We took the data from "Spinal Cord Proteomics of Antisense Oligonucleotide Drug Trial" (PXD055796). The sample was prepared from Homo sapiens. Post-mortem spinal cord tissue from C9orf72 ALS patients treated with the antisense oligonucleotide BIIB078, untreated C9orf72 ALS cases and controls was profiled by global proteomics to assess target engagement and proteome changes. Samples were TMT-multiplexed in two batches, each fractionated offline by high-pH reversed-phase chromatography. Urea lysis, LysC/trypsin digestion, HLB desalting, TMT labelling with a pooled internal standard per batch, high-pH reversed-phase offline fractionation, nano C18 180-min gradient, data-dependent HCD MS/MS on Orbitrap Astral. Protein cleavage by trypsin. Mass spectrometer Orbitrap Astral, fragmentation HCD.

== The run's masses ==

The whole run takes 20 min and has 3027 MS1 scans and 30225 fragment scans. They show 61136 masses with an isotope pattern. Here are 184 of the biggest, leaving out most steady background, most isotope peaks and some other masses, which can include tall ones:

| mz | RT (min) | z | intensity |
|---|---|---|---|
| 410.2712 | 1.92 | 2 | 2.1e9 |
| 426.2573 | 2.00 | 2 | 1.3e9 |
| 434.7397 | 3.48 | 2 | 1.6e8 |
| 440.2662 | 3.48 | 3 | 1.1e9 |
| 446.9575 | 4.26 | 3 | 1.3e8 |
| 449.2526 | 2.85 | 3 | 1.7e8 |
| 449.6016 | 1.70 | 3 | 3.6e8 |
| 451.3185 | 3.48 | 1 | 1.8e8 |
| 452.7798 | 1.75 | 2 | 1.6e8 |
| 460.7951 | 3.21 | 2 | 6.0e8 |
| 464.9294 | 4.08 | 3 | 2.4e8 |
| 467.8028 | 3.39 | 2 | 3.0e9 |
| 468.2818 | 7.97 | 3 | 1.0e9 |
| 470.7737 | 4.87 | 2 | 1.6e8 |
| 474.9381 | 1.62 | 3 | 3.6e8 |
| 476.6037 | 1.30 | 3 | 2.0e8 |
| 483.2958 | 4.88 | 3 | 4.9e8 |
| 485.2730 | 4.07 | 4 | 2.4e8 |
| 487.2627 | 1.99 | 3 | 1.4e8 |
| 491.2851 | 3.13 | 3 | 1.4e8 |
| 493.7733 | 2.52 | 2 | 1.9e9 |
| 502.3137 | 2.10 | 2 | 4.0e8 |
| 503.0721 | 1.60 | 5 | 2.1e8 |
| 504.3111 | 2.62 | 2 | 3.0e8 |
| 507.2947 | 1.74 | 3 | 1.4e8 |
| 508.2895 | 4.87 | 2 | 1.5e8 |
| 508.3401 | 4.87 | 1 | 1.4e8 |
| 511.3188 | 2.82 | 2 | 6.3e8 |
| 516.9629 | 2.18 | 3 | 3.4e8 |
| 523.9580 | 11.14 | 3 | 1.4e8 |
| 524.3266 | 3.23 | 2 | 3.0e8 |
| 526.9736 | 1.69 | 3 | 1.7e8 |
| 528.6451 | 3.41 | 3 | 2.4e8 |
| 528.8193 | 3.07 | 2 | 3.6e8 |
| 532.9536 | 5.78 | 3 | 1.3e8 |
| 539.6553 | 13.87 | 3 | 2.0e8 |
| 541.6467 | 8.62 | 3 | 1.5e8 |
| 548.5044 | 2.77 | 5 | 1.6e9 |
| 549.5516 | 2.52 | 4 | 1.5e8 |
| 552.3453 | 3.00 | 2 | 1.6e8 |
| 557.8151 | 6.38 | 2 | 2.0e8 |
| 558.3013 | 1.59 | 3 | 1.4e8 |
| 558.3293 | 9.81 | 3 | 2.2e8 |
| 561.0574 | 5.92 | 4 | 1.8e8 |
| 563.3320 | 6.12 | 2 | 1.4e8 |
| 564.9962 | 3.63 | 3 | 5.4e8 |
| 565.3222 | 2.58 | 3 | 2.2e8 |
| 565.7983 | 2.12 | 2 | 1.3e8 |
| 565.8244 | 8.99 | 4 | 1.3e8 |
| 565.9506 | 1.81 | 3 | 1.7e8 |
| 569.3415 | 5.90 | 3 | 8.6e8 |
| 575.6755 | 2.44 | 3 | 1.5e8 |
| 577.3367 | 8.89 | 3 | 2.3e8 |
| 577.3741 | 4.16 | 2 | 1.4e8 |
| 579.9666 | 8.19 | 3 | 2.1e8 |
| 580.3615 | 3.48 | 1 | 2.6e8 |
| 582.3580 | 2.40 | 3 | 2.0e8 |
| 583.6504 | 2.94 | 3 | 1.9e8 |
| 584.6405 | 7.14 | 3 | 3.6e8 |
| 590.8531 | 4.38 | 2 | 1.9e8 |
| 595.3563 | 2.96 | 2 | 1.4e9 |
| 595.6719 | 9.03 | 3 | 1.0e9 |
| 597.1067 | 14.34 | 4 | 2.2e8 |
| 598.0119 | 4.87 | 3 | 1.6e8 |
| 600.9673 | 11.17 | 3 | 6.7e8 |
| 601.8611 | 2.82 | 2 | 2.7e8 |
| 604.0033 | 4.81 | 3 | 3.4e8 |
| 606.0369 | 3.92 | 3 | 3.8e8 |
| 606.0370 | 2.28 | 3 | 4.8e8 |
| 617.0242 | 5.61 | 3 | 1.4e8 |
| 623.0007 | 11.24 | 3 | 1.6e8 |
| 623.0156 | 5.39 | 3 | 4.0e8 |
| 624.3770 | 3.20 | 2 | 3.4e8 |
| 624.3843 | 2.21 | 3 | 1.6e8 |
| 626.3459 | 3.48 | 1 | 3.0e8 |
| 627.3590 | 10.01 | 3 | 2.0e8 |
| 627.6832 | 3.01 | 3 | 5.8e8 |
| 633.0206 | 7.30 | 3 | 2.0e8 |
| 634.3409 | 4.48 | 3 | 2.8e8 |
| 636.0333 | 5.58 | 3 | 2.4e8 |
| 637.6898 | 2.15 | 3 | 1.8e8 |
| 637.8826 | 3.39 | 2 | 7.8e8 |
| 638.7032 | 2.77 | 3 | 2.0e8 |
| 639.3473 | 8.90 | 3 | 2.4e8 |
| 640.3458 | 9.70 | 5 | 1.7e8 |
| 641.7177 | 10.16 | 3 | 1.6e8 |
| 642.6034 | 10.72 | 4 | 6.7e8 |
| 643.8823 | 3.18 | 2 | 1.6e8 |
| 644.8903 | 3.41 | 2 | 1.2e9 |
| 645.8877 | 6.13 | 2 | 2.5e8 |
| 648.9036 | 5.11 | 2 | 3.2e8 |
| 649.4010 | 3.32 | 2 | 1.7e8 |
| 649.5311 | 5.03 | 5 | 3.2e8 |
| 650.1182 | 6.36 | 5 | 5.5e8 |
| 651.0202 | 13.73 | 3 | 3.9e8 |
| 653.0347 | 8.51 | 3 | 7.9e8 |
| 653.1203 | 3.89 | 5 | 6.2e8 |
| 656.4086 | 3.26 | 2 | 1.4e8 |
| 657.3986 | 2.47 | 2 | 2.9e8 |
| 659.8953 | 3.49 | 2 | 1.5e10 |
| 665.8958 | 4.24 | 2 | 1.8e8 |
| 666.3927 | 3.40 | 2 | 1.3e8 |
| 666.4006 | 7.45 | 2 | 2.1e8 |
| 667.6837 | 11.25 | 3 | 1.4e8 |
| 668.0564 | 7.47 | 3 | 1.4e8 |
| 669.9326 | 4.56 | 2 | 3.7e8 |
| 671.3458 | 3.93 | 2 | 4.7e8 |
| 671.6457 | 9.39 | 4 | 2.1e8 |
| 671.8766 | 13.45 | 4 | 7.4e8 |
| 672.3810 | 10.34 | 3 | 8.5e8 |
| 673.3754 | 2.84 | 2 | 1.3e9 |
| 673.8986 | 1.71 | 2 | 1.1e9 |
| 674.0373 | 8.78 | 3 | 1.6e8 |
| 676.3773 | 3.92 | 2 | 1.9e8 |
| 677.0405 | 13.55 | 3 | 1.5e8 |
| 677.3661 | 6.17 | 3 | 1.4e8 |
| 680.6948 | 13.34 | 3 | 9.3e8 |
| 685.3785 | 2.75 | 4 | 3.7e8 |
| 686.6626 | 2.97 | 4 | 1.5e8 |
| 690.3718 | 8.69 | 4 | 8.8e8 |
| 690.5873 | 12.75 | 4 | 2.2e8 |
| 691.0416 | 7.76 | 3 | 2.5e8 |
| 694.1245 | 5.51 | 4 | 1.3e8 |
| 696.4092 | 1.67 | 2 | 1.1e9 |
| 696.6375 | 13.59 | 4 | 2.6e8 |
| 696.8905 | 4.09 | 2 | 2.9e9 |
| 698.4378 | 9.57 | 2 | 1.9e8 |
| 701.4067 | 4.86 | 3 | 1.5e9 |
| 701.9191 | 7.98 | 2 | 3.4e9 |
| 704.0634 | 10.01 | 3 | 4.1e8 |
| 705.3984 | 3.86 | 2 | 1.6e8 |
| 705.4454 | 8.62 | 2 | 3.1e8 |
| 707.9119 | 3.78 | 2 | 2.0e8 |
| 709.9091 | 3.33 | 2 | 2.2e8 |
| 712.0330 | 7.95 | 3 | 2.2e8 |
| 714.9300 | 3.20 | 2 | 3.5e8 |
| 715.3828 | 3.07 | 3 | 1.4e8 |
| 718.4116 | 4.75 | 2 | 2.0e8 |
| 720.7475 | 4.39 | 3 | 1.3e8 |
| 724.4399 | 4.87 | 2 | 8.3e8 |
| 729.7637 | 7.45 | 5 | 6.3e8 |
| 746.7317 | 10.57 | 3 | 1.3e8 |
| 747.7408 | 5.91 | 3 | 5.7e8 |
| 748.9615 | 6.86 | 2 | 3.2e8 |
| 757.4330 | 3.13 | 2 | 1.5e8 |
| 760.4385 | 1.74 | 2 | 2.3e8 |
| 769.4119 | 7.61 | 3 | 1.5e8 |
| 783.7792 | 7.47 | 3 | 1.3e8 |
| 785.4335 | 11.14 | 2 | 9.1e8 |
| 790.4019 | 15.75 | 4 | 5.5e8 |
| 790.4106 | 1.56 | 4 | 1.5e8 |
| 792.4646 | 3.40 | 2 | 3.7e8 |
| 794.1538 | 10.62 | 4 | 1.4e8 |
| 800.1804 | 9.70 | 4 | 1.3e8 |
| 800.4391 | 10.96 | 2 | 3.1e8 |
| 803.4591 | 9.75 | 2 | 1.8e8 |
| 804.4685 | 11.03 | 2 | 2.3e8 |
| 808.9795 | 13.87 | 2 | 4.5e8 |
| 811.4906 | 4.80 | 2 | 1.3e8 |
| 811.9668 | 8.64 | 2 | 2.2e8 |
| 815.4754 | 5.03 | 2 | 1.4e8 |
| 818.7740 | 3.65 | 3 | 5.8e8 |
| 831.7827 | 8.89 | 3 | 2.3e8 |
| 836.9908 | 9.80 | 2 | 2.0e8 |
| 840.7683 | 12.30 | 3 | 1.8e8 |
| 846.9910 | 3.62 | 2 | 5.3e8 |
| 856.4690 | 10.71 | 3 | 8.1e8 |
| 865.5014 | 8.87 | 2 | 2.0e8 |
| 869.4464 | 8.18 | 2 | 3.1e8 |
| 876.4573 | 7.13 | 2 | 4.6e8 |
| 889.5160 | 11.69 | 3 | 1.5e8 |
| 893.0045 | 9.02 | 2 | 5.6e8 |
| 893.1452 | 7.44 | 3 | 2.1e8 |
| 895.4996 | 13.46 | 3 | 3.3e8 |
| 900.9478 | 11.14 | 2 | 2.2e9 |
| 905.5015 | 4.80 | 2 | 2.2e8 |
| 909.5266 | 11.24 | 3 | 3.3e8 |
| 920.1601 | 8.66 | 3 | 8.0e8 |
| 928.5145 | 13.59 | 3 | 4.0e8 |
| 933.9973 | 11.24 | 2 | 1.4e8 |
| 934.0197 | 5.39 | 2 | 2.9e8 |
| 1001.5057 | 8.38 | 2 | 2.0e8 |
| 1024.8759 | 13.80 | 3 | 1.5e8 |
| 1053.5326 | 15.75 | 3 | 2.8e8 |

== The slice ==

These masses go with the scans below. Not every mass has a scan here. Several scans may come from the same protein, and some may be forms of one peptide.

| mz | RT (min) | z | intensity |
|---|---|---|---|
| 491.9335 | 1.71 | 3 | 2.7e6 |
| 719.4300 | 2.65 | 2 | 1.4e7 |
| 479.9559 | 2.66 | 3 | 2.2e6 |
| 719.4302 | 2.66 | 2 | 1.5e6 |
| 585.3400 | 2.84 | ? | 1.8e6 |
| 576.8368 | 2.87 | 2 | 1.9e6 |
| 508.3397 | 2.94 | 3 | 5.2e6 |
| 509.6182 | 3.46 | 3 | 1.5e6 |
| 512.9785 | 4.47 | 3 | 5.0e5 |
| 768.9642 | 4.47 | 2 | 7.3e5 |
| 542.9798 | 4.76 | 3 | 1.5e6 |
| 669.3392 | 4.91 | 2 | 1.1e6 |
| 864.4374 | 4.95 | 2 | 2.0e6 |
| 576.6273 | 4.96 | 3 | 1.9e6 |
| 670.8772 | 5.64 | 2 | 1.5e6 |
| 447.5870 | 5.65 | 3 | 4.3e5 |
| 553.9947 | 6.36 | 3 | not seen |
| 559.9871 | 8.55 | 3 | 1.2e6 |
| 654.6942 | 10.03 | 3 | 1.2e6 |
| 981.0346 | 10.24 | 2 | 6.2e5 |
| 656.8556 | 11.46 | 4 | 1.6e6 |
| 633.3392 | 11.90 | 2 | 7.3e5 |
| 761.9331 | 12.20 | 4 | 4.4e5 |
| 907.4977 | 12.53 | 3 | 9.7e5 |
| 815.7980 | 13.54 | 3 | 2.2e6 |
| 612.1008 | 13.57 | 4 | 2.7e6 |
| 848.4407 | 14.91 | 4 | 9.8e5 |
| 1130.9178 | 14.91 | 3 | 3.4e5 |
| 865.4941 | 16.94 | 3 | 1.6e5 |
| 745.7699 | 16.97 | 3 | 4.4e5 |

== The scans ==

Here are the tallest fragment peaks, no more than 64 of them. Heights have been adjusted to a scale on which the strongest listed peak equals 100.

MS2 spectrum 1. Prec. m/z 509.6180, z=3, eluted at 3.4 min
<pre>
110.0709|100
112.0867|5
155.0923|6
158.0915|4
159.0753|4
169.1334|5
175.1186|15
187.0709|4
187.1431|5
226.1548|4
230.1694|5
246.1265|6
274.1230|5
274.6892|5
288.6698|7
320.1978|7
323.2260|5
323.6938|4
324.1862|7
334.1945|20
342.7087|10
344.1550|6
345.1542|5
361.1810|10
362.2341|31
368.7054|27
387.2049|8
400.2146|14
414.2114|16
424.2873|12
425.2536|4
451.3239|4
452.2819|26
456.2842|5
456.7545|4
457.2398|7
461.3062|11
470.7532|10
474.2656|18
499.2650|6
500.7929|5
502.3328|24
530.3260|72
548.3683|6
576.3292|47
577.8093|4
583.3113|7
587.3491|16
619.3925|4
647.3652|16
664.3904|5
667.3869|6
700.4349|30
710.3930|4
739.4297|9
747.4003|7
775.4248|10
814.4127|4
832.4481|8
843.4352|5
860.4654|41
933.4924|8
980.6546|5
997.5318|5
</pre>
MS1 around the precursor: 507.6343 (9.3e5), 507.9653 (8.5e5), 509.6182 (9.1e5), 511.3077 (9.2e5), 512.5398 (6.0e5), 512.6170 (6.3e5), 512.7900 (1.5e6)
Proposed sequence: [+304.2071]-GPAHC[+57.0215]LLLGER (high)
Peak annotations: y1 at 175.12 | y3 at 361.18 | y4 at 474.27 | y5 at 587.35 | y6 at 700.43 | y7 at 860.47 | y8 at 997.53 | y8^2+ at 499.27 | y10^2+ at 583.31 | b1 at 362.23 | b3 at 530.33 | b4 at 667.39 | b4^2+ at 334.19 | b5^2+ at 414.21 | b6^2+ at 470.75 | y1-NH3 at 158.09 | y3-NH3 at 344.16 | y4-NH3 at 457.24 | y7-NH3 at 843.44 | a3 at 502.33 | internal-GE-CO at 159.08 | internal-GE at 187.07 | internal-C[+57.0215]L-CO at 246.13 | internal-C[+57.0215]L at 274.12 | internal-C[+57.0215]LL at 387.20 | imm(H) at 110.07 | imm(R-NH3) at 112.09

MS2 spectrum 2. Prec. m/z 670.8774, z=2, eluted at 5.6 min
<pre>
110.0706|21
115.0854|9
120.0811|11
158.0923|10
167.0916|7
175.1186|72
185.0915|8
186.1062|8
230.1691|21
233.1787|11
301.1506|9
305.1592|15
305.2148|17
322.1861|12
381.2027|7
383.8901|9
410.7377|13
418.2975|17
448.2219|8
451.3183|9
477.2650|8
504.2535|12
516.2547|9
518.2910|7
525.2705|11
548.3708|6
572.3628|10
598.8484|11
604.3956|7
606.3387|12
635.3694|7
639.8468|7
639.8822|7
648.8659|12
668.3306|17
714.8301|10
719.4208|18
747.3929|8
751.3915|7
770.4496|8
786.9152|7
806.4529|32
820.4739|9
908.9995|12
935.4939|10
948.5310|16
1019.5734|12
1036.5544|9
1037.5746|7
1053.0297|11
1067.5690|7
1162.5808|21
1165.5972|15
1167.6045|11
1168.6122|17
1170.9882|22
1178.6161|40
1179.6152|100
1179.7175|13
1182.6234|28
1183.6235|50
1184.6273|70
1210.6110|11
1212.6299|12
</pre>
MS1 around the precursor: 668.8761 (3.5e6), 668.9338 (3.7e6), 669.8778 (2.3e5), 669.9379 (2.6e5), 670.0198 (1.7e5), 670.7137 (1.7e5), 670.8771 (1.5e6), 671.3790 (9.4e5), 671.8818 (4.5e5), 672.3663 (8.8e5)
Proposed sequence: [+304.2071]-TEALTQAFR (high)
Peak annotations: y1 at 175.12 | y2 at 322.19 | y7 at 806.45 | y8 at 935.49 | b3 at 606.34 | b4 at 719.42 | b5 at 820.47 | b6 at 948.53 | b7 at 1019.57 | y1-NH3 at 158.09 | y2-NH3 at 305.16 | y4-NH3 at 504.25 | internal-TQA at 301.15 | internal-TQAF at 448.22 | imm(F) at 120.08 | cleaved tag at 305.21

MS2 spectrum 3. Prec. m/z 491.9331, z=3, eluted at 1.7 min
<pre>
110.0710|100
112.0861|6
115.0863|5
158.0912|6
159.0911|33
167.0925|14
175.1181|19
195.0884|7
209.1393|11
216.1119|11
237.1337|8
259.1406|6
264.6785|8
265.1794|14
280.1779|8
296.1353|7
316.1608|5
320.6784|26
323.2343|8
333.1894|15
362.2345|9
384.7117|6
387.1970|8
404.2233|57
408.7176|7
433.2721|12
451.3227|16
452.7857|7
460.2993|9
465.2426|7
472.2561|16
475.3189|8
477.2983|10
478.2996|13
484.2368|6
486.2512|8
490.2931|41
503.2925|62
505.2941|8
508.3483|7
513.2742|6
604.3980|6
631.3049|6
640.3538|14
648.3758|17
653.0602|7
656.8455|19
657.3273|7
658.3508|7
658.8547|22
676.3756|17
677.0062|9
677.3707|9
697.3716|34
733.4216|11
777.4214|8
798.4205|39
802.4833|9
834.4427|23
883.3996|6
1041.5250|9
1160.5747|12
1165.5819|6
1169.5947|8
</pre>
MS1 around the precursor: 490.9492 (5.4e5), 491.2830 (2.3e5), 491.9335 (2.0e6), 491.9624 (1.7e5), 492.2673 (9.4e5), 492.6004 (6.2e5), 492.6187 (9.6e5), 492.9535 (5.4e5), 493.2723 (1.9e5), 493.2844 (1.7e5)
Proposed sequence: [+304.2071]-GAGWTGHVAGTR (high)
Peak annotations: y1 at 175.12 | y3 at 333.19 | y4 at 404.22 | y5 at 503.29 | y6 at 640.35 | y6^2+ at 320.68 | y7 at 697.37 | y8 at 798.42 | y10 at 1041.53 | b1 at 362.23 | b2 at 433.27 | b3 at 490.29 | b4 at 676.38 | b5 at 777.42 | b6 at 834.44 | b7^2+ at 486.25 | y1-NH3 at 158.09 | y2-NH3 at 259.14 | y3-NH3 at 316.16 | y4-NH3 at 387.20 | y9-NH3^2+ at 484.24 | a4 at 648.38 | internal-GH-CO at 167.09 | internal-GH at 195.09 | internal-HV-CO at 209.14 | internal-HV at 237.13 | internal-TGH at 296.14 | imm(H) at 110.07 | imm(R-NH3) at 112.09 | imm(W) at 159.09

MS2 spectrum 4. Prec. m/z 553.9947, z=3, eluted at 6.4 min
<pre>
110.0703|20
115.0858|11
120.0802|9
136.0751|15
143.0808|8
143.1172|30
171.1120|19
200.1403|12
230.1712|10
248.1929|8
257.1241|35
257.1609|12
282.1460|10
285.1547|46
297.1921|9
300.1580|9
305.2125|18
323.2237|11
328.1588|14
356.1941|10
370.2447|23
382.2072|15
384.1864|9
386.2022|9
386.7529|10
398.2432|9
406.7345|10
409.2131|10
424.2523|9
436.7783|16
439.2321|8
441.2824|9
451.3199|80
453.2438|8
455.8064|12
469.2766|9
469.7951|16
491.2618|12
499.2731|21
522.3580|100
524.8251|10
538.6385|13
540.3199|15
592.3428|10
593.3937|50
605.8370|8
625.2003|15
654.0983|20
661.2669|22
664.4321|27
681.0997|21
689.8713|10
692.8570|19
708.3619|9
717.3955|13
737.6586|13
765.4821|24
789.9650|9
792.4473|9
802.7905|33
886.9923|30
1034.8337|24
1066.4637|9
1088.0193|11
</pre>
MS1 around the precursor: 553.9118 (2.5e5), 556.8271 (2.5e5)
Proposed sequence: GLNLAANAAVTAAAK[+304.2071] (high)
Peak annotations: y1 at 451.32 | y2 at 522.36 | y3 at 593.39 | y4 at 664.43 | y5 at 765.48 | b2 at 171.11 | b3 at 285.15 | b4 at 398.24 | b5 at 469.28 | b6 at 540.32 | b8-NH3 at 708.36 | a2 at 143.12 | a3 at 257.16 | a4 at 370.24 | a5 at 441.28 | internal-AAN at 257.12 | internal-AANA at 328.16 | internal-NAAV at 356.19 | cleaved tag at 305.21

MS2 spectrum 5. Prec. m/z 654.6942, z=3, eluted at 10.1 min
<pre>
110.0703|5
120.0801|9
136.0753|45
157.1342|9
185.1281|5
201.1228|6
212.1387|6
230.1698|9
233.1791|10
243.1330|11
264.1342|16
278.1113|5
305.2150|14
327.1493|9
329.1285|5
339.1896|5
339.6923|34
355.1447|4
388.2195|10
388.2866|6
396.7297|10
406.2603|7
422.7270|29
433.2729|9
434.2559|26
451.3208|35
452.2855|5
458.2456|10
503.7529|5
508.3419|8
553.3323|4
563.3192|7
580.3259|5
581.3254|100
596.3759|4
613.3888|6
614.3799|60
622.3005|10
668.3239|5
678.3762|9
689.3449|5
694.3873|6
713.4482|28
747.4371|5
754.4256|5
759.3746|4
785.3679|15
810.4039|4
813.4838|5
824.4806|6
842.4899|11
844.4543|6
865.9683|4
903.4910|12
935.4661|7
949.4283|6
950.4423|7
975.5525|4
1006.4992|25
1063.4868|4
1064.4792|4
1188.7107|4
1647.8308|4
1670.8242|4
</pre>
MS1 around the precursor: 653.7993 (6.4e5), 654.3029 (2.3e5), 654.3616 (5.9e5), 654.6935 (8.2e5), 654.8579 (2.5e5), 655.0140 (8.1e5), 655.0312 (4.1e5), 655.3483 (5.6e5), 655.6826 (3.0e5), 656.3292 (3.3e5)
Proposed sequence: [+304.2071]-EFPPC[+57.0215]AIEVYK[+304.2071] via the M+1 peak (high)
Peak annotations: y1 at 451.32 | y2 at 614.38 | y3 at 713.45 | y4 at 842.49 | b1 at 434.26 | b2 at 581.33 | b3 at 678.38 | b5 at 935.47 | b6 at 1006.50 | y4-H2O at 824.48 | b2-H2O at 563.32 | a1 at 406.26 | a2 at 553.33 | internal-AI-CO at 157.13 | internal-AI at 185.13 | internal-IE at 243.13 | internal-PC[+57.0215]A at 329.13 | internal-PPC[+57.0215] at 355.14 | imm(F) at 120.08 | imm(Y) at 136.08 | cleaved tag at 305.22

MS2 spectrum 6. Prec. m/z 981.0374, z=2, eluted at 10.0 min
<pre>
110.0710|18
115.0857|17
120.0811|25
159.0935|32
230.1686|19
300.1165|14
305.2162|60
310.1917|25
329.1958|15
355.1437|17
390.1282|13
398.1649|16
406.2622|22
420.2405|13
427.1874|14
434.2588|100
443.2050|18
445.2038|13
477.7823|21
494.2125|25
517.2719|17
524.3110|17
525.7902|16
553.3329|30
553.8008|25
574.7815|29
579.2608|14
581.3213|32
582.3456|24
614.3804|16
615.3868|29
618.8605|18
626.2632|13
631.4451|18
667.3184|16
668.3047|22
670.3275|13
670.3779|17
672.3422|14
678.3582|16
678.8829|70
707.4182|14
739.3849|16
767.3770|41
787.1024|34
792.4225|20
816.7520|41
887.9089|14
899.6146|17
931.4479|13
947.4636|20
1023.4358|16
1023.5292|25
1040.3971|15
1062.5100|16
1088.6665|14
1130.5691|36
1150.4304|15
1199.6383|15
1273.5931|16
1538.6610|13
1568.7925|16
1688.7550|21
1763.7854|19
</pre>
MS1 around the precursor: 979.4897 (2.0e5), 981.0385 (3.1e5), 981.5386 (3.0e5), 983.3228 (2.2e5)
Proposed sequence: [+304.2071]-EFPPC[+57.0215]AIEVYK[+304.2071] (fairly high)
Peak annotations: y2 at 614.38 | b1 at 434.26 | b2 at 581.32 | a1 at 406.26 | a2 at 553.33 | imm(F) at 120.08 | cleaved tag at 305.22

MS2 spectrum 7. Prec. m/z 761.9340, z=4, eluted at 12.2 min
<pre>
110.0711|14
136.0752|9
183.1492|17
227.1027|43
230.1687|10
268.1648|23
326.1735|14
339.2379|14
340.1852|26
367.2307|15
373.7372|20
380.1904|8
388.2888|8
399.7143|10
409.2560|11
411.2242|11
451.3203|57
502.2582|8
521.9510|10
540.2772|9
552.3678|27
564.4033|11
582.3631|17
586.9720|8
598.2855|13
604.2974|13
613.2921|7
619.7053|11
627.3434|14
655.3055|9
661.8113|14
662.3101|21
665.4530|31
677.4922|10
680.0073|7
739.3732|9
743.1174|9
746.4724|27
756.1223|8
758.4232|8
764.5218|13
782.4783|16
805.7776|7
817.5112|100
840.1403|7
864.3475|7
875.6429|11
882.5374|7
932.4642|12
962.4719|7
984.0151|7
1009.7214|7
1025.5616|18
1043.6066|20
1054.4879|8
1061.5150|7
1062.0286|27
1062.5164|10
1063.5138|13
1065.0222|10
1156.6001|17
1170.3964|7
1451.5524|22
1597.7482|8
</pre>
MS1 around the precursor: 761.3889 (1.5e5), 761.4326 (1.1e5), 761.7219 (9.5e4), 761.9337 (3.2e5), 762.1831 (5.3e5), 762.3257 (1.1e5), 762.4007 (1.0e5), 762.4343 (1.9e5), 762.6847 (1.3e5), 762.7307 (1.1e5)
Proposed sequence: [+304.2071]-IITGGAPELAVEGNGPVESNAVLTK[+304.2071] (fairly high)
Peak annotations: y1 at 451.32 | y2 at 552.37 | y3 at 665.45 | y4 at 764.52 | b5 at 746.47 | b6 at 817.51 | b8 at 1043.61 | y12-NH3^2+ at 758.42 | internal-PVE at 326.17 | internal-PEL at 340.19 | internal-APEL at 411.22 | internal-PVESNA at 598.29

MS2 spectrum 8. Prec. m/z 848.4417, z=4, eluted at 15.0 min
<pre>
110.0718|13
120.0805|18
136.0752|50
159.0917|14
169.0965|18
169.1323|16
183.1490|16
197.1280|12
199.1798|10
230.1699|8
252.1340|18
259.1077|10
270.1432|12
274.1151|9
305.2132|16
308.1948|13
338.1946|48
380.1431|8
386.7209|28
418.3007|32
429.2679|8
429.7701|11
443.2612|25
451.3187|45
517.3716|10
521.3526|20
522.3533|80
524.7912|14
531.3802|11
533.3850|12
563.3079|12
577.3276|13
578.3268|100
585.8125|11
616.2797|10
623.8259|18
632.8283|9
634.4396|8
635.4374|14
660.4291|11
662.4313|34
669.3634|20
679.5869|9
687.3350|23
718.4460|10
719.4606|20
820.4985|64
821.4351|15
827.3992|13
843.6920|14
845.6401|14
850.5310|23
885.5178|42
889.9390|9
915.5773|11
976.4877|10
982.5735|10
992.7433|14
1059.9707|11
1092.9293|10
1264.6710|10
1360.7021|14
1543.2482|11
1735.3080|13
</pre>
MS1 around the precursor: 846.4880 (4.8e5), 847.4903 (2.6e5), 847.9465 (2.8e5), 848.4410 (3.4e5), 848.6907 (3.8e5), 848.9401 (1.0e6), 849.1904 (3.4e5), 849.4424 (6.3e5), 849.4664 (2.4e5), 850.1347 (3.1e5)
Proposed sequence: [+304.2071]-AMAPPIYTDVLEFDDGTPATMSQIAK[+304.2071] (fairly high)
Peak annotations: y1 at 451.32 | y2 at 522.35 | y3 at 635.44 | y5 at 850.53 | y8^2+ at 577.33 | b3 at 578.33 | b6 at 885.52 | b9 at 1264.67 | internal-TPA-H2O at 252.13 | internal-TPA at 270.14 | internal-PPI at 308.19 | internal-YTD at 380.14 | internal-PPIYTD at 687.34 | imm(F) at 120.08 | imm(Y) at 136.08 | cleaved tag at 305.21

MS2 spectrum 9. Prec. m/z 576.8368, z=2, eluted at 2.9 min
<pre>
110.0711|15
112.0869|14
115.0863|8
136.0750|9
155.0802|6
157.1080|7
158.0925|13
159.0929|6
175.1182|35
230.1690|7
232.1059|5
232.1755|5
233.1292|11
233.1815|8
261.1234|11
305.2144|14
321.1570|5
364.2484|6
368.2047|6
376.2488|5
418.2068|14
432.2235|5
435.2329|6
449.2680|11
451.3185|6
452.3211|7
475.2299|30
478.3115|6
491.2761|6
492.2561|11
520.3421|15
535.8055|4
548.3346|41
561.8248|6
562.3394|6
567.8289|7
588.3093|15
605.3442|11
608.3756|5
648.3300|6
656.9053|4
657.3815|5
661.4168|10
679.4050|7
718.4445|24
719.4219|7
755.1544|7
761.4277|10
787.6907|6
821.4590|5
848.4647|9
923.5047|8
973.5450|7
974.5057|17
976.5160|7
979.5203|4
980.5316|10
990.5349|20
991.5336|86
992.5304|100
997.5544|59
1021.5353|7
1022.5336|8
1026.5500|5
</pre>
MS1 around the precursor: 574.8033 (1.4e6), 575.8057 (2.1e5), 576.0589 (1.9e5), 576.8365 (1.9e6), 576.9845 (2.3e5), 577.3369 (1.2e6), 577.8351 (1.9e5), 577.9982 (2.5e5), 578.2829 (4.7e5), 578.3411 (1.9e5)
Proposed sequence: [+304.2071]-SGVIGPYR (high)
Peak annotations: y1 at 175.12 | y3 at 435.23 | y4 at 492.26 | y5 at 605.34 | y7 at 761.43 | b2 at 449.27 | b3 at 548.33 | b4 at 661.42 | b5 at 718.44 | y1-H2O at 157.11 | y1-NH3 at 158.09 | y2-NH3 at 321.16 | y3-NH3 at 418.21 | y4-NH3 at 475.23 | y5-NH3 at 588.31 | a1 at 364.25 | a3 at 520.34 | precursor-H2O^2+ at 567.83 | imm(R-NH3) at 112.09 | imm(Y) at 136.08 | cleaved tag at 305.21

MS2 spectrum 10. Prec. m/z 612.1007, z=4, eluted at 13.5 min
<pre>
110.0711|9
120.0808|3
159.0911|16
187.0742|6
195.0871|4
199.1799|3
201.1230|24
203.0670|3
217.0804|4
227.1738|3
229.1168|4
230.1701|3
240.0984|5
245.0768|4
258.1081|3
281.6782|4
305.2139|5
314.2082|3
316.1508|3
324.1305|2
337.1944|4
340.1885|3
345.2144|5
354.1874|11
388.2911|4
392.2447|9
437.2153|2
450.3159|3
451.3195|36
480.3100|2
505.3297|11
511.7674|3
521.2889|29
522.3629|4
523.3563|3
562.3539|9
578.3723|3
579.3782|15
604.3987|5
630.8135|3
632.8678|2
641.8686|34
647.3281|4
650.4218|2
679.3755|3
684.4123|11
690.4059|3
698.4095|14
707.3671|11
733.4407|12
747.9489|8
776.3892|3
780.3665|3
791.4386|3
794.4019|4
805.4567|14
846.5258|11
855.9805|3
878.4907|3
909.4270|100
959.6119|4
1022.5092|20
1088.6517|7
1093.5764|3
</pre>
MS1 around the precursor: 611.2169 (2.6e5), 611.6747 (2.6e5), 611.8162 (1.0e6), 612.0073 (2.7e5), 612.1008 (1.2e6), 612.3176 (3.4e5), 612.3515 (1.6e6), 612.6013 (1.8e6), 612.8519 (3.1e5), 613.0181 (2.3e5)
Proposed sequence: [+304.2071]-SLVEIIEHGLVDEQQK[+304.2071] (high)
Peak annotations: y1 at 451.32 | y2 at 579.38 | y9^2+ at 679.38 | b1 at 392.24 | b2 at 505.33 | b3 at 604.40 | b4 at 733.44 | b5 at 846.53 | b6 at 959.61 | b7 at 1088.65 | b9^2+ at 641.87 | b10^2+ at 698.41 | b11^2+ at 747.95 | b12^2+ at 805.46 | y2-NH3 at 562.35 | y2-NH3^2+ at 281.68 | y3-NH3 at 690.41 | y11-H2O^2+ at 791.44 | b9-H2O^2+ at 632.87 | internal-EHG at 324.13 | internal-IEHG at 437.22 | imm(H) at 110.07 | cleaved tag at 305.21

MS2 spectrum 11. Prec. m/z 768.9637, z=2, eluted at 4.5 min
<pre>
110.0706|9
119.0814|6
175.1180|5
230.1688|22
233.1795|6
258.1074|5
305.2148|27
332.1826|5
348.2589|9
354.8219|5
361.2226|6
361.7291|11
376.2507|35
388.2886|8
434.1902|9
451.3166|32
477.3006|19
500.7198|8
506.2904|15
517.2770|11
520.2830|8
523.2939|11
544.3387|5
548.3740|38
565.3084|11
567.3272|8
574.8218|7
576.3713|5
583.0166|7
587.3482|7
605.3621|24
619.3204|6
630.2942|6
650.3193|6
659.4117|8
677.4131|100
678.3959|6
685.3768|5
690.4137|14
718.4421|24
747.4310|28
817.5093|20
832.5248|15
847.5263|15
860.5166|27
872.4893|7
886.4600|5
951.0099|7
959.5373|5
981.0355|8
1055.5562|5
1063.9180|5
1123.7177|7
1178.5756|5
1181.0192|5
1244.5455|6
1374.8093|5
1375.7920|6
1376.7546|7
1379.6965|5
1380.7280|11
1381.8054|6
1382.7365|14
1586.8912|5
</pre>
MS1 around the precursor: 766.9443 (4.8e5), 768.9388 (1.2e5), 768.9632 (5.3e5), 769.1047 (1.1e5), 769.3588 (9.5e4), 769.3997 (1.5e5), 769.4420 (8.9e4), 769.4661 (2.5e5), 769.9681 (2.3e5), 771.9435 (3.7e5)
Proposed sequence: [+304.2071]-ATVNGLPEK[+304.2071] (high)
Peak annotations: y1 at 451.32 | y3 at 677.41 | y5 at 847.53 | b1 at 376.25 | b2 at 477.30 | b3 at 576.37 | b4 at 690.41 | b5 at 747.43 | b6 at 860.52 | y3-H2O at 659.41 | a1 at 348.26 | a3 at 548.37 | a6 at 832.52 | cleaved tag at 305.21
Further peaks fit a co-eluting peptide: [+304.2071]-GGSVLVTC[+57.0215]STSC[+57.0215]DQPK[+304.2071] [z=3] - b3 at 506.29 | b4 at 605.36 | b5 at 718.44 | b6 at 817.51

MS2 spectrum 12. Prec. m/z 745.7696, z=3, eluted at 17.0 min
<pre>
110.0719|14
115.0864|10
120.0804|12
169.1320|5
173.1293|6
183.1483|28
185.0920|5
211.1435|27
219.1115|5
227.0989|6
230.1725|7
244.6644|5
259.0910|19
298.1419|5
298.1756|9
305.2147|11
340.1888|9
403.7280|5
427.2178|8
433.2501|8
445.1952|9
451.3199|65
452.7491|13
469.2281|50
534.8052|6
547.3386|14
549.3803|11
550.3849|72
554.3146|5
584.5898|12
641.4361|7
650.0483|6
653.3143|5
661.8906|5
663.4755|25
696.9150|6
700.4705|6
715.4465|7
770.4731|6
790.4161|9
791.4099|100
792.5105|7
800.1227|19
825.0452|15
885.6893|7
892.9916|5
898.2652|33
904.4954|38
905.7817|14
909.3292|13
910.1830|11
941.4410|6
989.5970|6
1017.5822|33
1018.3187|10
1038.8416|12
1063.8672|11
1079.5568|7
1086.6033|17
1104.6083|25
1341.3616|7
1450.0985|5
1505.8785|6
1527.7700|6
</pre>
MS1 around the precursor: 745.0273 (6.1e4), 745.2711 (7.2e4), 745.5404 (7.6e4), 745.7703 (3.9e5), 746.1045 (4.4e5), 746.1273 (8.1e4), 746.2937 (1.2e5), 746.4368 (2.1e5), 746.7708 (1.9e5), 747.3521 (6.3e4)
Proposed sequence: [+304.2071]-ELEDLLSPLEELVK[+304.2071] (high)
Peak annotations: y1 at 451.32 | y2 at 550.38 | y3 at 663.48 | y4 at 792.51 | b2 at 547.34 | b4 at 791.41 | b5 at 904.50 | b6 at 1017.58 | b7 at 1104.61 | b7-H2O at 1086.60 | internal-PL-CO at 183.15 | internal-SP at 185.09 | internal-PL at 211.14 | internal-EE at 259.09 | internal-LSP at 298.18 | internal-PLE at 340.19 | internal-SPLE at 427.22 | internal-PLEE at 469.23 | cleaved tag at 305.21

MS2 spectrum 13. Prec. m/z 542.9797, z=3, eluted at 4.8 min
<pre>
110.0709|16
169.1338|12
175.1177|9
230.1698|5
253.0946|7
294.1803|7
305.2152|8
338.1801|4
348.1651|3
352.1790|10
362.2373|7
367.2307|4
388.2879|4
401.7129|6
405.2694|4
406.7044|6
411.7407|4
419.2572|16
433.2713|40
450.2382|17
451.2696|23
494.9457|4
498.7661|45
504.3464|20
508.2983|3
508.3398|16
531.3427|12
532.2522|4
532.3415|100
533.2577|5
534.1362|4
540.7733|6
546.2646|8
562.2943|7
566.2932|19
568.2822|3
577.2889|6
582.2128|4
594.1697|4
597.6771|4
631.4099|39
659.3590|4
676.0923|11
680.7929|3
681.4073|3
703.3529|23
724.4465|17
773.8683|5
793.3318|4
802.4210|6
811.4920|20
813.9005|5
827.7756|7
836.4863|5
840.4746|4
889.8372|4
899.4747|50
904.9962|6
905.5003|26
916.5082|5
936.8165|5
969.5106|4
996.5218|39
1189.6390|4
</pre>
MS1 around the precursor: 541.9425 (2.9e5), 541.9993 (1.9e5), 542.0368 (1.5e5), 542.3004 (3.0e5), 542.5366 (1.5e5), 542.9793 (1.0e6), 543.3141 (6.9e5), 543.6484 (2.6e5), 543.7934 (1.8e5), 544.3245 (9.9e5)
Proposed sequence: [+304.2071]-GAVVPPVHDIYR (high)
Peak annotations: y1 at 175.12 | y2 at 338.18 | y3 at 451.27 | y4 at 566.29 | y5 at 703.35 | y5^2+ at 352.18 | y6 at 802.42 | y6^2+ at 401.71 | y7 at 899.47 | y7^2+ at 450.24 | y8 at 996.52 | y8^2+ at 498.77 | b1 at 362.24 | b2 at 433.27 | b3 at 532.34 | b4 at 631.41 | a3 at 504.35 | internal-HD at 253.09 | internal-VPP at 294.18 | internal-AVVP at 367.23 | internal-PPVHD at 546.26 | internal-PVHDI at 562.29 | imm(H) at 110.07 | cleaved tag at 305.22

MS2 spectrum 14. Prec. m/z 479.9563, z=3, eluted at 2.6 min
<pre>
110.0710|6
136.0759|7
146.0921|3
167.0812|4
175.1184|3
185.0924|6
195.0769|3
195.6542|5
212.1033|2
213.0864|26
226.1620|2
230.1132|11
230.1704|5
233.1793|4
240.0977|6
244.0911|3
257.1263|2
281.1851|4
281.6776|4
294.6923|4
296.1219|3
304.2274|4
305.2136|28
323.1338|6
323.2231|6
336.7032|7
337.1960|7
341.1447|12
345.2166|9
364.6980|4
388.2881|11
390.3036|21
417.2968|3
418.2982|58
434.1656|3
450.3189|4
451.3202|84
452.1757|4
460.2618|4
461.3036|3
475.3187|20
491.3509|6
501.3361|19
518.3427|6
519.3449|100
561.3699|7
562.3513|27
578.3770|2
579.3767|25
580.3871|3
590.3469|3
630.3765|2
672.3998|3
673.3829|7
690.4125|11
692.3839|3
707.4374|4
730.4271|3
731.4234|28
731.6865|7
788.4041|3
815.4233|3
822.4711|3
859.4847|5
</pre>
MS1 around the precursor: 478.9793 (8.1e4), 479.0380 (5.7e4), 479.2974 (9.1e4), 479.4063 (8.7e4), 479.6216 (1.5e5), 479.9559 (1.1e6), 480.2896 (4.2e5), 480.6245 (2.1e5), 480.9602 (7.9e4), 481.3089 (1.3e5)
Proposed sequence: [+304.2071]-ITPDQQK[+304.2071] (high)
Peak annotations: y1 at 451.32 | y1^2+ at 226.16 | y2 at 579.38 | y3 at 707.44 | y4 at 822.47 | y5^2+ at 460.26 | b1 at 418.30 | b2 at 519.34 | b4 at 731.42 | b5 at 859.48 | y2-H2O at 561.37 | y2-NH3 at 562.35 | y2-NH3^2+ at 281.68 | y3-NH3 at 690.41 | b2-H2O at 501.34 | a1 at 390.30 | a2 at 491.35 | internal-PD-CO at 185.09 | internal-PD at 213.09 | internal-DQ at 244.09 | internal-QQ at 257.13 | internal-PDQ at 341.14 | cleaved tag at 305.21

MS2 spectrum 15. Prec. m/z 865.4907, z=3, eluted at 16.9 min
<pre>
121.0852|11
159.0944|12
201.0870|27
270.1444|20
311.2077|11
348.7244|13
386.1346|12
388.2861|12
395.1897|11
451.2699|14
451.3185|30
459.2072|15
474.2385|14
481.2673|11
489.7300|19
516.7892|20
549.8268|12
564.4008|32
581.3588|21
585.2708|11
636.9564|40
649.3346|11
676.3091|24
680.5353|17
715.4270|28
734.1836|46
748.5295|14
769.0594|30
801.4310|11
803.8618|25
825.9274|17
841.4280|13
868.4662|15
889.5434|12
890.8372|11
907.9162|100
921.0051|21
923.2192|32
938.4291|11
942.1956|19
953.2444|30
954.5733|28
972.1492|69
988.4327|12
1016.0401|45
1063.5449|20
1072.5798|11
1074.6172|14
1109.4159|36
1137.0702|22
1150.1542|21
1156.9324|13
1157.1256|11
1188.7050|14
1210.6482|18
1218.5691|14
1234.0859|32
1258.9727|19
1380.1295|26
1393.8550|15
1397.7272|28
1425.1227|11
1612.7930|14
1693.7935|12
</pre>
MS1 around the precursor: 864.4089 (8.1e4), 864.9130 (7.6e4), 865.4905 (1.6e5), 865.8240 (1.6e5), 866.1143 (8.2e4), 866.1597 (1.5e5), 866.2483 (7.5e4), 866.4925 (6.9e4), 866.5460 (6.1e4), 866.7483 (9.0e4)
Proposed sequence: [+304.2071]-ISPVMEAEELTNDILAIK[+304.2071] (low)
Peak annotations: y1 at 451.32 | y2 at 564.40 | y4 at 748.53

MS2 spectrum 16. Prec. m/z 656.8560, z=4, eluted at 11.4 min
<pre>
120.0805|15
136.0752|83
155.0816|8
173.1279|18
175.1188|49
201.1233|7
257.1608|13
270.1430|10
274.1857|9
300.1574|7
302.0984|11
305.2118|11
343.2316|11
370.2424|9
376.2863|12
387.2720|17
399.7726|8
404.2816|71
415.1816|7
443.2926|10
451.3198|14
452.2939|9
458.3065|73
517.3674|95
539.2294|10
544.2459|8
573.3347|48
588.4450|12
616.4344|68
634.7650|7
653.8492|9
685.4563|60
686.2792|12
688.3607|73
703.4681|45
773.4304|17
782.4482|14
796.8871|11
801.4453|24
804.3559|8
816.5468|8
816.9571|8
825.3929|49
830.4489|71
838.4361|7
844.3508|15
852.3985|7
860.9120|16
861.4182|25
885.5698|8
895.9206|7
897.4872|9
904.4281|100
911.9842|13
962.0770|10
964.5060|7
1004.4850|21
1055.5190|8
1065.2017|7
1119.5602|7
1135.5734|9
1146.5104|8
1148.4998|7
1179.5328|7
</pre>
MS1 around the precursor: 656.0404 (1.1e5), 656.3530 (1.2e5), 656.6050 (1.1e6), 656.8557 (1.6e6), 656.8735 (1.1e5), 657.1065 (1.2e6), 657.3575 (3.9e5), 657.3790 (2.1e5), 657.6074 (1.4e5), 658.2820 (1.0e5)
Proposed sequence: [+304.2071]-VLVSLSAGGRDEGNYLDDALVR via the M+1 peak (high)
Peak annotations: y1 at 175.12 | y2 at 274.19 | y3 at 387.27 | y4 at 458.31 | y5 at 573.33 | y6 at 688.36 | y7 at 801.45 | y8 at 964.51 | y10 at 1135.57 | y14^2+ at 796.89 | y15^2+ at 825.39 | y16^2+ at 860.91 | y17^2+ at 904.43 | y19^2+ at 1004.49 | b1 at 404.28 | b2 at 517.37 | b3 at 616.43 | b4 at 703.47 | b5 at 816.55 | b13^2+ at 773.43 | b14^2+ at 830.45 | b15^2+ at 911.98 | y2-NH3 at 257.16 | y3-NH3 at 370.24 | y16-NH3^2+ at 852.40 | y17-NH3^2+ at 895.92 | b4-H2O at 685.46 | b6-H2O at 885.57 | a1 at 376.29 | a3 at 588.45 | internal-SL-CO at 173.13 | internal-SL at 201.12 | internal-DAL at 300.16 | internal-DEG at 302.10 | internal-LDDA at 415.18 | imm(Y) at 136.08 | cleaved tag at 305.21 | y16^2+ M+1 at 861.42

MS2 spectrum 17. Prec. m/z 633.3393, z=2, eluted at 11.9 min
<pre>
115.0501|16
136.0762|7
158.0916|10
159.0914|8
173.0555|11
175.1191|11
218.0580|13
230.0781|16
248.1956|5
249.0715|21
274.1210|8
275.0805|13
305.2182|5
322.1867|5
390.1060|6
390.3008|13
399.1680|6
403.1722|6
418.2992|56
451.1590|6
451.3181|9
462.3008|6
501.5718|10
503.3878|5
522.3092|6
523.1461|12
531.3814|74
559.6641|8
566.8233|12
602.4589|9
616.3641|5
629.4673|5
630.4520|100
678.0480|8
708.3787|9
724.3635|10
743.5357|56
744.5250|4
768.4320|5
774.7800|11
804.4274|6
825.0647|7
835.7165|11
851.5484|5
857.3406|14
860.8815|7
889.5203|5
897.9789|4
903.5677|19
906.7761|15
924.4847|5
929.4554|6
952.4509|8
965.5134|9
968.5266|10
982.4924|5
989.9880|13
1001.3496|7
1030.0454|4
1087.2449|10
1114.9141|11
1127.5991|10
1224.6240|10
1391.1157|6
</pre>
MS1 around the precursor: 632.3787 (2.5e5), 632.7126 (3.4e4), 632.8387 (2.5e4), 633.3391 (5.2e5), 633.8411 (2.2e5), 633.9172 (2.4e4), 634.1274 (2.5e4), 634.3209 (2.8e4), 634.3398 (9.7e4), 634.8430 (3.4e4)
Proposed sequence: [+304.2071]-LLVLC[+57.0215]GGDD (high)
Peak annotations: y2 at 249.07 | y5 at 523.15 | b1 at 418.30 | b2 at 531.38 | b3 at 630.45 | b4 at 743.54 | b5 at 903.57 | a1 at 390.30 | a2 at 503.39 | a3 at 602.46 | internal-GG at 115.05 | internal-GD at 173.06 | internal-C[+57.0215]G at 218.06 | internal-GGD at 230.08 | internal-LC[+57.0215] at 274.12 | internal-C[+57.0215]GG at 275.08 | internal-C[+57.0215]GGD at 390.11

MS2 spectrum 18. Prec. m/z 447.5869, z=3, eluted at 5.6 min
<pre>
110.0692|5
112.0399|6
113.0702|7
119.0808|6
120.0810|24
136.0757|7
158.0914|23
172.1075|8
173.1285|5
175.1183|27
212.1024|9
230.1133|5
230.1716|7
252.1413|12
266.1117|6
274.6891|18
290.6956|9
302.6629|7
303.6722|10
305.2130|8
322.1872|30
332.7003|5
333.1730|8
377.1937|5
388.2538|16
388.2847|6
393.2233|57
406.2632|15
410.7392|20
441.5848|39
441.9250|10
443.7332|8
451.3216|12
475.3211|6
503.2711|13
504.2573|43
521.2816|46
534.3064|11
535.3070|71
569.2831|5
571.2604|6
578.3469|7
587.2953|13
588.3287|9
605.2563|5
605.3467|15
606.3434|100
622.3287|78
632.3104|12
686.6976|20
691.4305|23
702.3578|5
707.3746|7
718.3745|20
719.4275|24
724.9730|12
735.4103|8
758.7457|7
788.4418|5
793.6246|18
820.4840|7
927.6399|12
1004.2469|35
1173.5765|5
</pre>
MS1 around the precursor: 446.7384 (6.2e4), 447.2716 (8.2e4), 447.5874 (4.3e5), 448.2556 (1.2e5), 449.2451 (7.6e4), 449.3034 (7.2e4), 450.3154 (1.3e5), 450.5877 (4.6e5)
The same neutral mass as scan 2, in a different charge state and at about the same time. Recurring here: that scan's b3, b4, b5, y1 and y2.
Proposed sequence: [+304.2071]-TEALTQAFR (high)
Peak annotations: y1 at 175.12 | y2 at 322.19 | y3 at 393.22 | y4 at 521.28 | y5 at 622.33 | y6 at 735.41 | b1 at 406.26 | b2 at 535.31 | b3 at 606.34 | b4 at 719.43 | b5 at 820.48 | y1-NH3 at 158.09 | y4-H2O at 503.27 | y4-NH3 at 504.26 | y5-H2O^2+ at 302.66 | y6-NH3 at 718.37 | y7-H2O at 788.44 | b3-H2O at 588.33 | a3 at 578.35 | a4 at 691.43 | precursor-H2O^3+ at 441.58 | internal-TQ-H2O at 212.10 | internal-TQ at 230.11 | imm(F) at 120.08 | cleaved tag at 305.21

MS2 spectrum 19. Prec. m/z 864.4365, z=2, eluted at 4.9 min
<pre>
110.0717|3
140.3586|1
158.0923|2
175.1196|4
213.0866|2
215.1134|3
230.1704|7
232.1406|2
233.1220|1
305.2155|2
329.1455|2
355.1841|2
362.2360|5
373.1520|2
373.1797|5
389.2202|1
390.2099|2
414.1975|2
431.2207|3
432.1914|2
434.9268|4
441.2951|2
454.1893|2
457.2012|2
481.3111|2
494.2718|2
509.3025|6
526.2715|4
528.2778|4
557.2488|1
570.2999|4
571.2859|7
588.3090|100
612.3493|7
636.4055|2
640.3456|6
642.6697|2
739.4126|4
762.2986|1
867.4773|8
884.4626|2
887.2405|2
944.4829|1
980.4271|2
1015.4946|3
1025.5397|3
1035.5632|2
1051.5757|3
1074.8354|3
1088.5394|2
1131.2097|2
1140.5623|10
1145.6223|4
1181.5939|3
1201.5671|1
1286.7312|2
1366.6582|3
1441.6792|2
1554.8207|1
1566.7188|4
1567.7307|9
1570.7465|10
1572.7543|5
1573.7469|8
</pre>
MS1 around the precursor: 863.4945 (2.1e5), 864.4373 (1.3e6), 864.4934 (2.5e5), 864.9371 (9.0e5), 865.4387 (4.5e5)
Proposed sequence: [+304.2071]-GFMVQTGDPTGTGR (high)
Peak annotations: y1 at 175.12 | y2 at 232.14 | y4 at 390.21 | y6 at 588.31 | y11 at 1088.54 | y13 at 1366.66 | b1 at 362.24 | b2 at 509.30 | b3 at 640.35 | b4 at 739.41 | b5 at 867.48 | b7 at 1025.54 | b8 at 1140.56 | y1-NH3 at 158.09 | y2-NH3 at 215.11 | y4-NH3 at 373.18 | y6-H2O at 570.30 | y6-NH3 at 571.29 | y12-H2O at 1201.57 | a2 at 481.31 | a3 at 612.35 | internal-DP at 213.09 | internal-PTGTG at 414.20 | cleaved tag at 305.22

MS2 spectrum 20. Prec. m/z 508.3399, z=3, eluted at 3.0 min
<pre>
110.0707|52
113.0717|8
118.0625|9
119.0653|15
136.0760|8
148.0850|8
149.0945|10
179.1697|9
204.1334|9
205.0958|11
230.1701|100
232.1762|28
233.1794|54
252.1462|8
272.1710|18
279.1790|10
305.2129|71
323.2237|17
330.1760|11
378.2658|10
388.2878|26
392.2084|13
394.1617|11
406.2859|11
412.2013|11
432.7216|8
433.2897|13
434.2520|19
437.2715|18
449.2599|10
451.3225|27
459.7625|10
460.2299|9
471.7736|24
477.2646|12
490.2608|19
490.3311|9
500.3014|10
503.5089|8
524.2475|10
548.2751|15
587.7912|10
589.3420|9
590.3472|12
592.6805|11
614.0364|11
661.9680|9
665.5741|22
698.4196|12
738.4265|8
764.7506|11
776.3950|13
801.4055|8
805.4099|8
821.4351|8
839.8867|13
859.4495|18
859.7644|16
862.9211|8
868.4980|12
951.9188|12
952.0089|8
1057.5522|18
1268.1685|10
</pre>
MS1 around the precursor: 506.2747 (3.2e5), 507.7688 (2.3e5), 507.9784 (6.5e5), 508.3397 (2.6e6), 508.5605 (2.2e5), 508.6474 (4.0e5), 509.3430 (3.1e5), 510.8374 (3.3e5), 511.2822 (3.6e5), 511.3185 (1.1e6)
Proposed sequence: unknown

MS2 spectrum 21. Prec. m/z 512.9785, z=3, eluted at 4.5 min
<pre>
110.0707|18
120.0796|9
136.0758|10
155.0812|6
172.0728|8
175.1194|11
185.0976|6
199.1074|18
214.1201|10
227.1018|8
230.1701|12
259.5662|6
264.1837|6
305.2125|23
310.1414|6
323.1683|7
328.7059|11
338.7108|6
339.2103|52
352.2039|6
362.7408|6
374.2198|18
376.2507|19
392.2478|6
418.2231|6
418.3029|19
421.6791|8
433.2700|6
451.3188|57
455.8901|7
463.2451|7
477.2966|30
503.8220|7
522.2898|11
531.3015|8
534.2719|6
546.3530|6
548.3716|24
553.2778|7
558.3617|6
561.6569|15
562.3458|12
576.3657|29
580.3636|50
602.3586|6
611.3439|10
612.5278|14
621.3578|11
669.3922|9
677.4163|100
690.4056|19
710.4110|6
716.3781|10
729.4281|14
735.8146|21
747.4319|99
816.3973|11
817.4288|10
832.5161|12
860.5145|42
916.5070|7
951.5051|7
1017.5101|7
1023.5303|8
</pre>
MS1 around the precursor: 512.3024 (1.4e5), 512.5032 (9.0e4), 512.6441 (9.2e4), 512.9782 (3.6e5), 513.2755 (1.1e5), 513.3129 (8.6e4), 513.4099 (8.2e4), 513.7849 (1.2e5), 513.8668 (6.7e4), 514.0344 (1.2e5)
Same neutral mass as scan 11, at another charge and at about the same time. The peaks in common include scan 11's b1, b2, b3, b4, b5, b6, y1 and y3.
Proposed sequence: [+304.2071]-ATVNGLPEK[+304.2071] (high)
Peak annotations: y1 at 451.32 | y2 at 580.36 | y3 at 677.42 | y3^2+ at 339.21 | b1 at 376.25 | b2 at 477.30 | b3 at 576.37 | b4 at 690.41 | b5 at 747.43 | b6 at 860.51 | y2-H2O at 562.35 | b3-H2O at 558.36 | b5-H2O at 729.43 | a3 at 548.37 | a6 at 832.52 | internal-NG at 172.07 | internal-PE-CO at 199.11 | internal-VN at 214.12 | internal-PE at 227.10 | cleaved tag at 305.21

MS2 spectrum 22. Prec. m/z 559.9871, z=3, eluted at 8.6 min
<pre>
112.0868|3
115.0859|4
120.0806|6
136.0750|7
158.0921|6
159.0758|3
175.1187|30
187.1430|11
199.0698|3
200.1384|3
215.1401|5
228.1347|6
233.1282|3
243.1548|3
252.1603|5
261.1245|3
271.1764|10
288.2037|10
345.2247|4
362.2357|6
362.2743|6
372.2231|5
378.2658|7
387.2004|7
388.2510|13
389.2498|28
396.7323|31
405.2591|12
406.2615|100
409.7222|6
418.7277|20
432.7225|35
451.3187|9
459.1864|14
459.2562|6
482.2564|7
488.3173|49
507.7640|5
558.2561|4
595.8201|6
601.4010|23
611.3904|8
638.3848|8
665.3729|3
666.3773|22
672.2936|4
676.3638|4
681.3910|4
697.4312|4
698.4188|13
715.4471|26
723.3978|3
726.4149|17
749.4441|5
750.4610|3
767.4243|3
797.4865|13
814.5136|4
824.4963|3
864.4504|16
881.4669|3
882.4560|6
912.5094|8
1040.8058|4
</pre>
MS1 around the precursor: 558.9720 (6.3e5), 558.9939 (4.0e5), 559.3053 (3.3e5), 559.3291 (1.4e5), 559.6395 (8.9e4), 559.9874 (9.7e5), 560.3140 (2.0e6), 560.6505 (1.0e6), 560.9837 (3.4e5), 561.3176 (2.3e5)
Proposed sequence: [+304.2071]-TPYTD[-18.0106]VNIVTIR (medium); [+304.2071]-TPYT[-18.0106]DVNIVTIR (very low)
The doubt is over which residue is modified.
Peak annotations for the first candidate: y1 at 175.12 | y2 at 288.20 | y3 at 389.25 | y4 at 488.32 | y5 at 601.40 | y6 at 715.45 | y7 at 814.51 | b1 at 406.26 | b3 at 666.38 | b4 at 767.42 | y1-NH3 at 158.09 | y2-NH3 at 271.18 | y3-NH3 at 372.22 | y6-H2O at 697.43 | y6-NH3 at 698.42 | y7-NH3 at 797.49 | a1 at 378.27 | a3 at 638.38 | internal-TI-CO at 187.14 | internal-TD[-18.0106] at 199.07 | internal-NI-CO at 200.14 | internal-TI at 215.14 | internal-NI at 228.13 | internal-PY-CO at 233.13 | internal-PY at 261.12 | internal-PYTD[-18.0106] at 459.19 | internal-PYTD[-18.0106]V at 558.26 | internal-PYTD[-18.0106]VN at 672.29 | imm(R-NH3) at 112.09 | imm(Y) at 136.08

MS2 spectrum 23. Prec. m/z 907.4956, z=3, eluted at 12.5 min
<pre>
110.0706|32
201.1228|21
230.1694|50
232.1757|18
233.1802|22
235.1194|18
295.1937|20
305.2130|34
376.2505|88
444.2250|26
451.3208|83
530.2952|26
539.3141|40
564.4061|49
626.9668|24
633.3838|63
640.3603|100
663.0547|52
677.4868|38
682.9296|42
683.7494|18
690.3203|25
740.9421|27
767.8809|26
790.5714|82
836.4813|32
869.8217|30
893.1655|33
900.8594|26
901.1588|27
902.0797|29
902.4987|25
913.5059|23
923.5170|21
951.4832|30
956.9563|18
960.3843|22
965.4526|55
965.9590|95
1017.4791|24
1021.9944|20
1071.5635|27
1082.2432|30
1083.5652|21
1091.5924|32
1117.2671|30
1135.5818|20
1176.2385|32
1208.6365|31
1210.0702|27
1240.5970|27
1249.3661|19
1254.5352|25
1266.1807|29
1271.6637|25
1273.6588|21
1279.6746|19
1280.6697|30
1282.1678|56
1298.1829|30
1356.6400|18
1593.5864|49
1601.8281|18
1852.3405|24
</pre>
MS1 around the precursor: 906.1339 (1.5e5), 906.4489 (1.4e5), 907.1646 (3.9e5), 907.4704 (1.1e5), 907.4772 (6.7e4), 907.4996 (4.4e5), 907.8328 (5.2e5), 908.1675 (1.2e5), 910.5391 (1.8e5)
Proposed sequence: [+304.2071]-AYTPVSSDDDRGFVDLIIK[+304.2071] via the M+1 peak (fairly high)
Peak annotations: y1 at 451.32 | y2 at 564.41 | y3 at 677.49 | y4 at 790.57 | y9^2+ at 682.93 | b1 at 376.25 | b2 at 539.31 | b3 at 640.36 | b5 at 836.48 | b6 at 923.52 | b9 at 1240.60 | b15^2+ at 965.45 | b16^2+ at 1021.99 | precursor-H2O^3+ at 901.16 | cleaved tag at 305.21 | b15^2+ M+1 at 965.96

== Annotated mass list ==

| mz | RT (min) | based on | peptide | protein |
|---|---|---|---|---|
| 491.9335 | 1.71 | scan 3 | [+304.2071]-GAGWTGHVAGTR | QPRT |
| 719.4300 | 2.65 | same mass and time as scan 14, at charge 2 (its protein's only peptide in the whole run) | [+304.2071]-ITPDQQK[+304.2071] | RAB8A (rests on one peptide) |
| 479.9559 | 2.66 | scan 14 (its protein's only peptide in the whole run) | [+304.2071]-ITPDQQK[+304.2071] | RAB8A (rests on one peptide) |
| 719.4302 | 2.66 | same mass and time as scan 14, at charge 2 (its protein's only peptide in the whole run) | [+304.2071]-ITPDQQK[+304.2071] | RAB8A (rests on one peptide) |
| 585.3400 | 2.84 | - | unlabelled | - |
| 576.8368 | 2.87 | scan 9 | [+304.2071]-SGVIGPYR | LAMB1 |
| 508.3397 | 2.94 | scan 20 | unlabelled | - |
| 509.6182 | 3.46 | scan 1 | [+304.2071]-GPAHC[+57.0215]LLLGER | QPRT |
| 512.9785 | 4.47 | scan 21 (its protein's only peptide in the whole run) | [+304.2071]-ATVNGLPEK[+304.2071] | LAIR1 (rests on one peptide) |
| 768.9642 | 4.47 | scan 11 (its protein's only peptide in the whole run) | [+304.2071]-ATVNGLPEK[+304.2071] | LAIR1 (rests on one peptide) |
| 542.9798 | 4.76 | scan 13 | [+304.2071]-GAVVPPVHDIYR | CSTF3 |
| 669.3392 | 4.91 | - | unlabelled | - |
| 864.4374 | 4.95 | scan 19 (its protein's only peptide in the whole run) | [+304.2071]-GFMVQTGDPTGTGR | PPIL3 (rests on one peptide) |
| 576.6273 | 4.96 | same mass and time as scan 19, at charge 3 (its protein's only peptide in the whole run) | [+304.2071]-GFMVQTGDPTGTGR | PPIL3 (rests on one peptide) |
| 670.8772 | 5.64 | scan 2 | [+304.2071]-TEALTQAFR | RUVBL2 |
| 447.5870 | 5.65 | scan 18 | [+304.2071]-TEALTQAFR | RUVBL2 |
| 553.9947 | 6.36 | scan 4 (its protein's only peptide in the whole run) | GLNLAANAAVTAAAK[+304.2071] | REEP2 (rests on one peptide) |
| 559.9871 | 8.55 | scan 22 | [+304.2071]-TPYTD[-18.0106]VNIVTIR (site uncertain) | IDH3A |
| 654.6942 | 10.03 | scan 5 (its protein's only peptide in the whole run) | [+304.2071]-EFPPC[+57.0215]AIEVYK[+304.2071] via the M+1 peak | ASPA (rests on one peptide) |
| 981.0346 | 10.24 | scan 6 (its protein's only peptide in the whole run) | [+304.2071]-EFPPC[+57.0215]AIEVYK[+304.2071] | ASPA (rests on one peptide) |
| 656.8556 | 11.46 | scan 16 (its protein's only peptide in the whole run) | [+304.2071]-VLVSLSAGGRDEGNYLDDALVR via the M+1 peak | ANXA4 (rests on one peptide) |
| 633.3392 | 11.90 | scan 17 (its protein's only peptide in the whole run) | [+304.2071]-LLVLC[+57.0215]GGDD | ANXA4 (rests on one peptide) |
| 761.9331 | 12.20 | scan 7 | [+304.2071]-IITGGAPELAVEGNGPVESNAVLTK[+304.2071] | CSTF3 |
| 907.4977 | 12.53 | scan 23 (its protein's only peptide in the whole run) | [+304.2071]-AYTPVSSDDDRGFVDLIIK[+304.2071] via the M+1 peak | CYB5R2 (rests on one peptide) |
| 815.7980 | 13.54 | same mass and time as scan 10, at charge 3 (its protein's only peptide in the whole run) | [+304.2071]-SLVEIIEHGLVDEQQK[+304.2071] | SF3B1 (rests on one peptide) |
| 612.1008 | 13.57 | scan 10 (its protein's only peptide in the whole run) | [+304.2071]-SLVEIIEHGLVDEQQK[+304.2071] | SF3B1 (rests on one peptide) |
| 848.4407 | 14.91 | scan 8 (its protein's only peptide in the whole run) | [+304.2071]-AMAPPIYTDVLEFDDGTPATMSQIAK[+304.2071] | CYC1 (rests on one peptide) |
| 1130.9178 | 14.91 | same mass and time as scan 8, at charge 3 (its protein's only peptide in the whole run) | [+304.2071]-AMAPPIYTDVLEFDDGTPATMSQIAK[+304.2071] | CYC1 (rests on one peptide) |
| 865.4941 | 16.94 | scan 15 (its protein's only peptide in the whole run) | [+304.2071]-ISPVMEAEELTNDILAIK[+304.2071] (uncertain) | ARAP2, if the peptide is right (rests on one peptide) |
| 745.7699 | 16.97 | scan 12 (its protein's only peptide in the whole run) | [+304.2071]-ELEDLLSPLEELVK[+304.2071] | NUP62 (rests on one peptide) |

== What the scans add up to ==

- Scans 1 and 3: 2 peptides of Nicotinate-nucleotide pyrophosphorylase [carboxylating] (QPRT, Q15274). These scans cover residues 92-102 and 127-138 of its 297 residues.
- Scans 7 and 13: 2 peptides of Cleavage stimulation factor subunit 3 (CSTF3, Q12996). These scans cover residues 658-682 and 698-709 of its 717 residues.
- Scans 16 and 17: 2 peptides of Annexin A4 (ANXA4, P09525). These scans cover residues 151-172 and 311-319 of its 319 residues.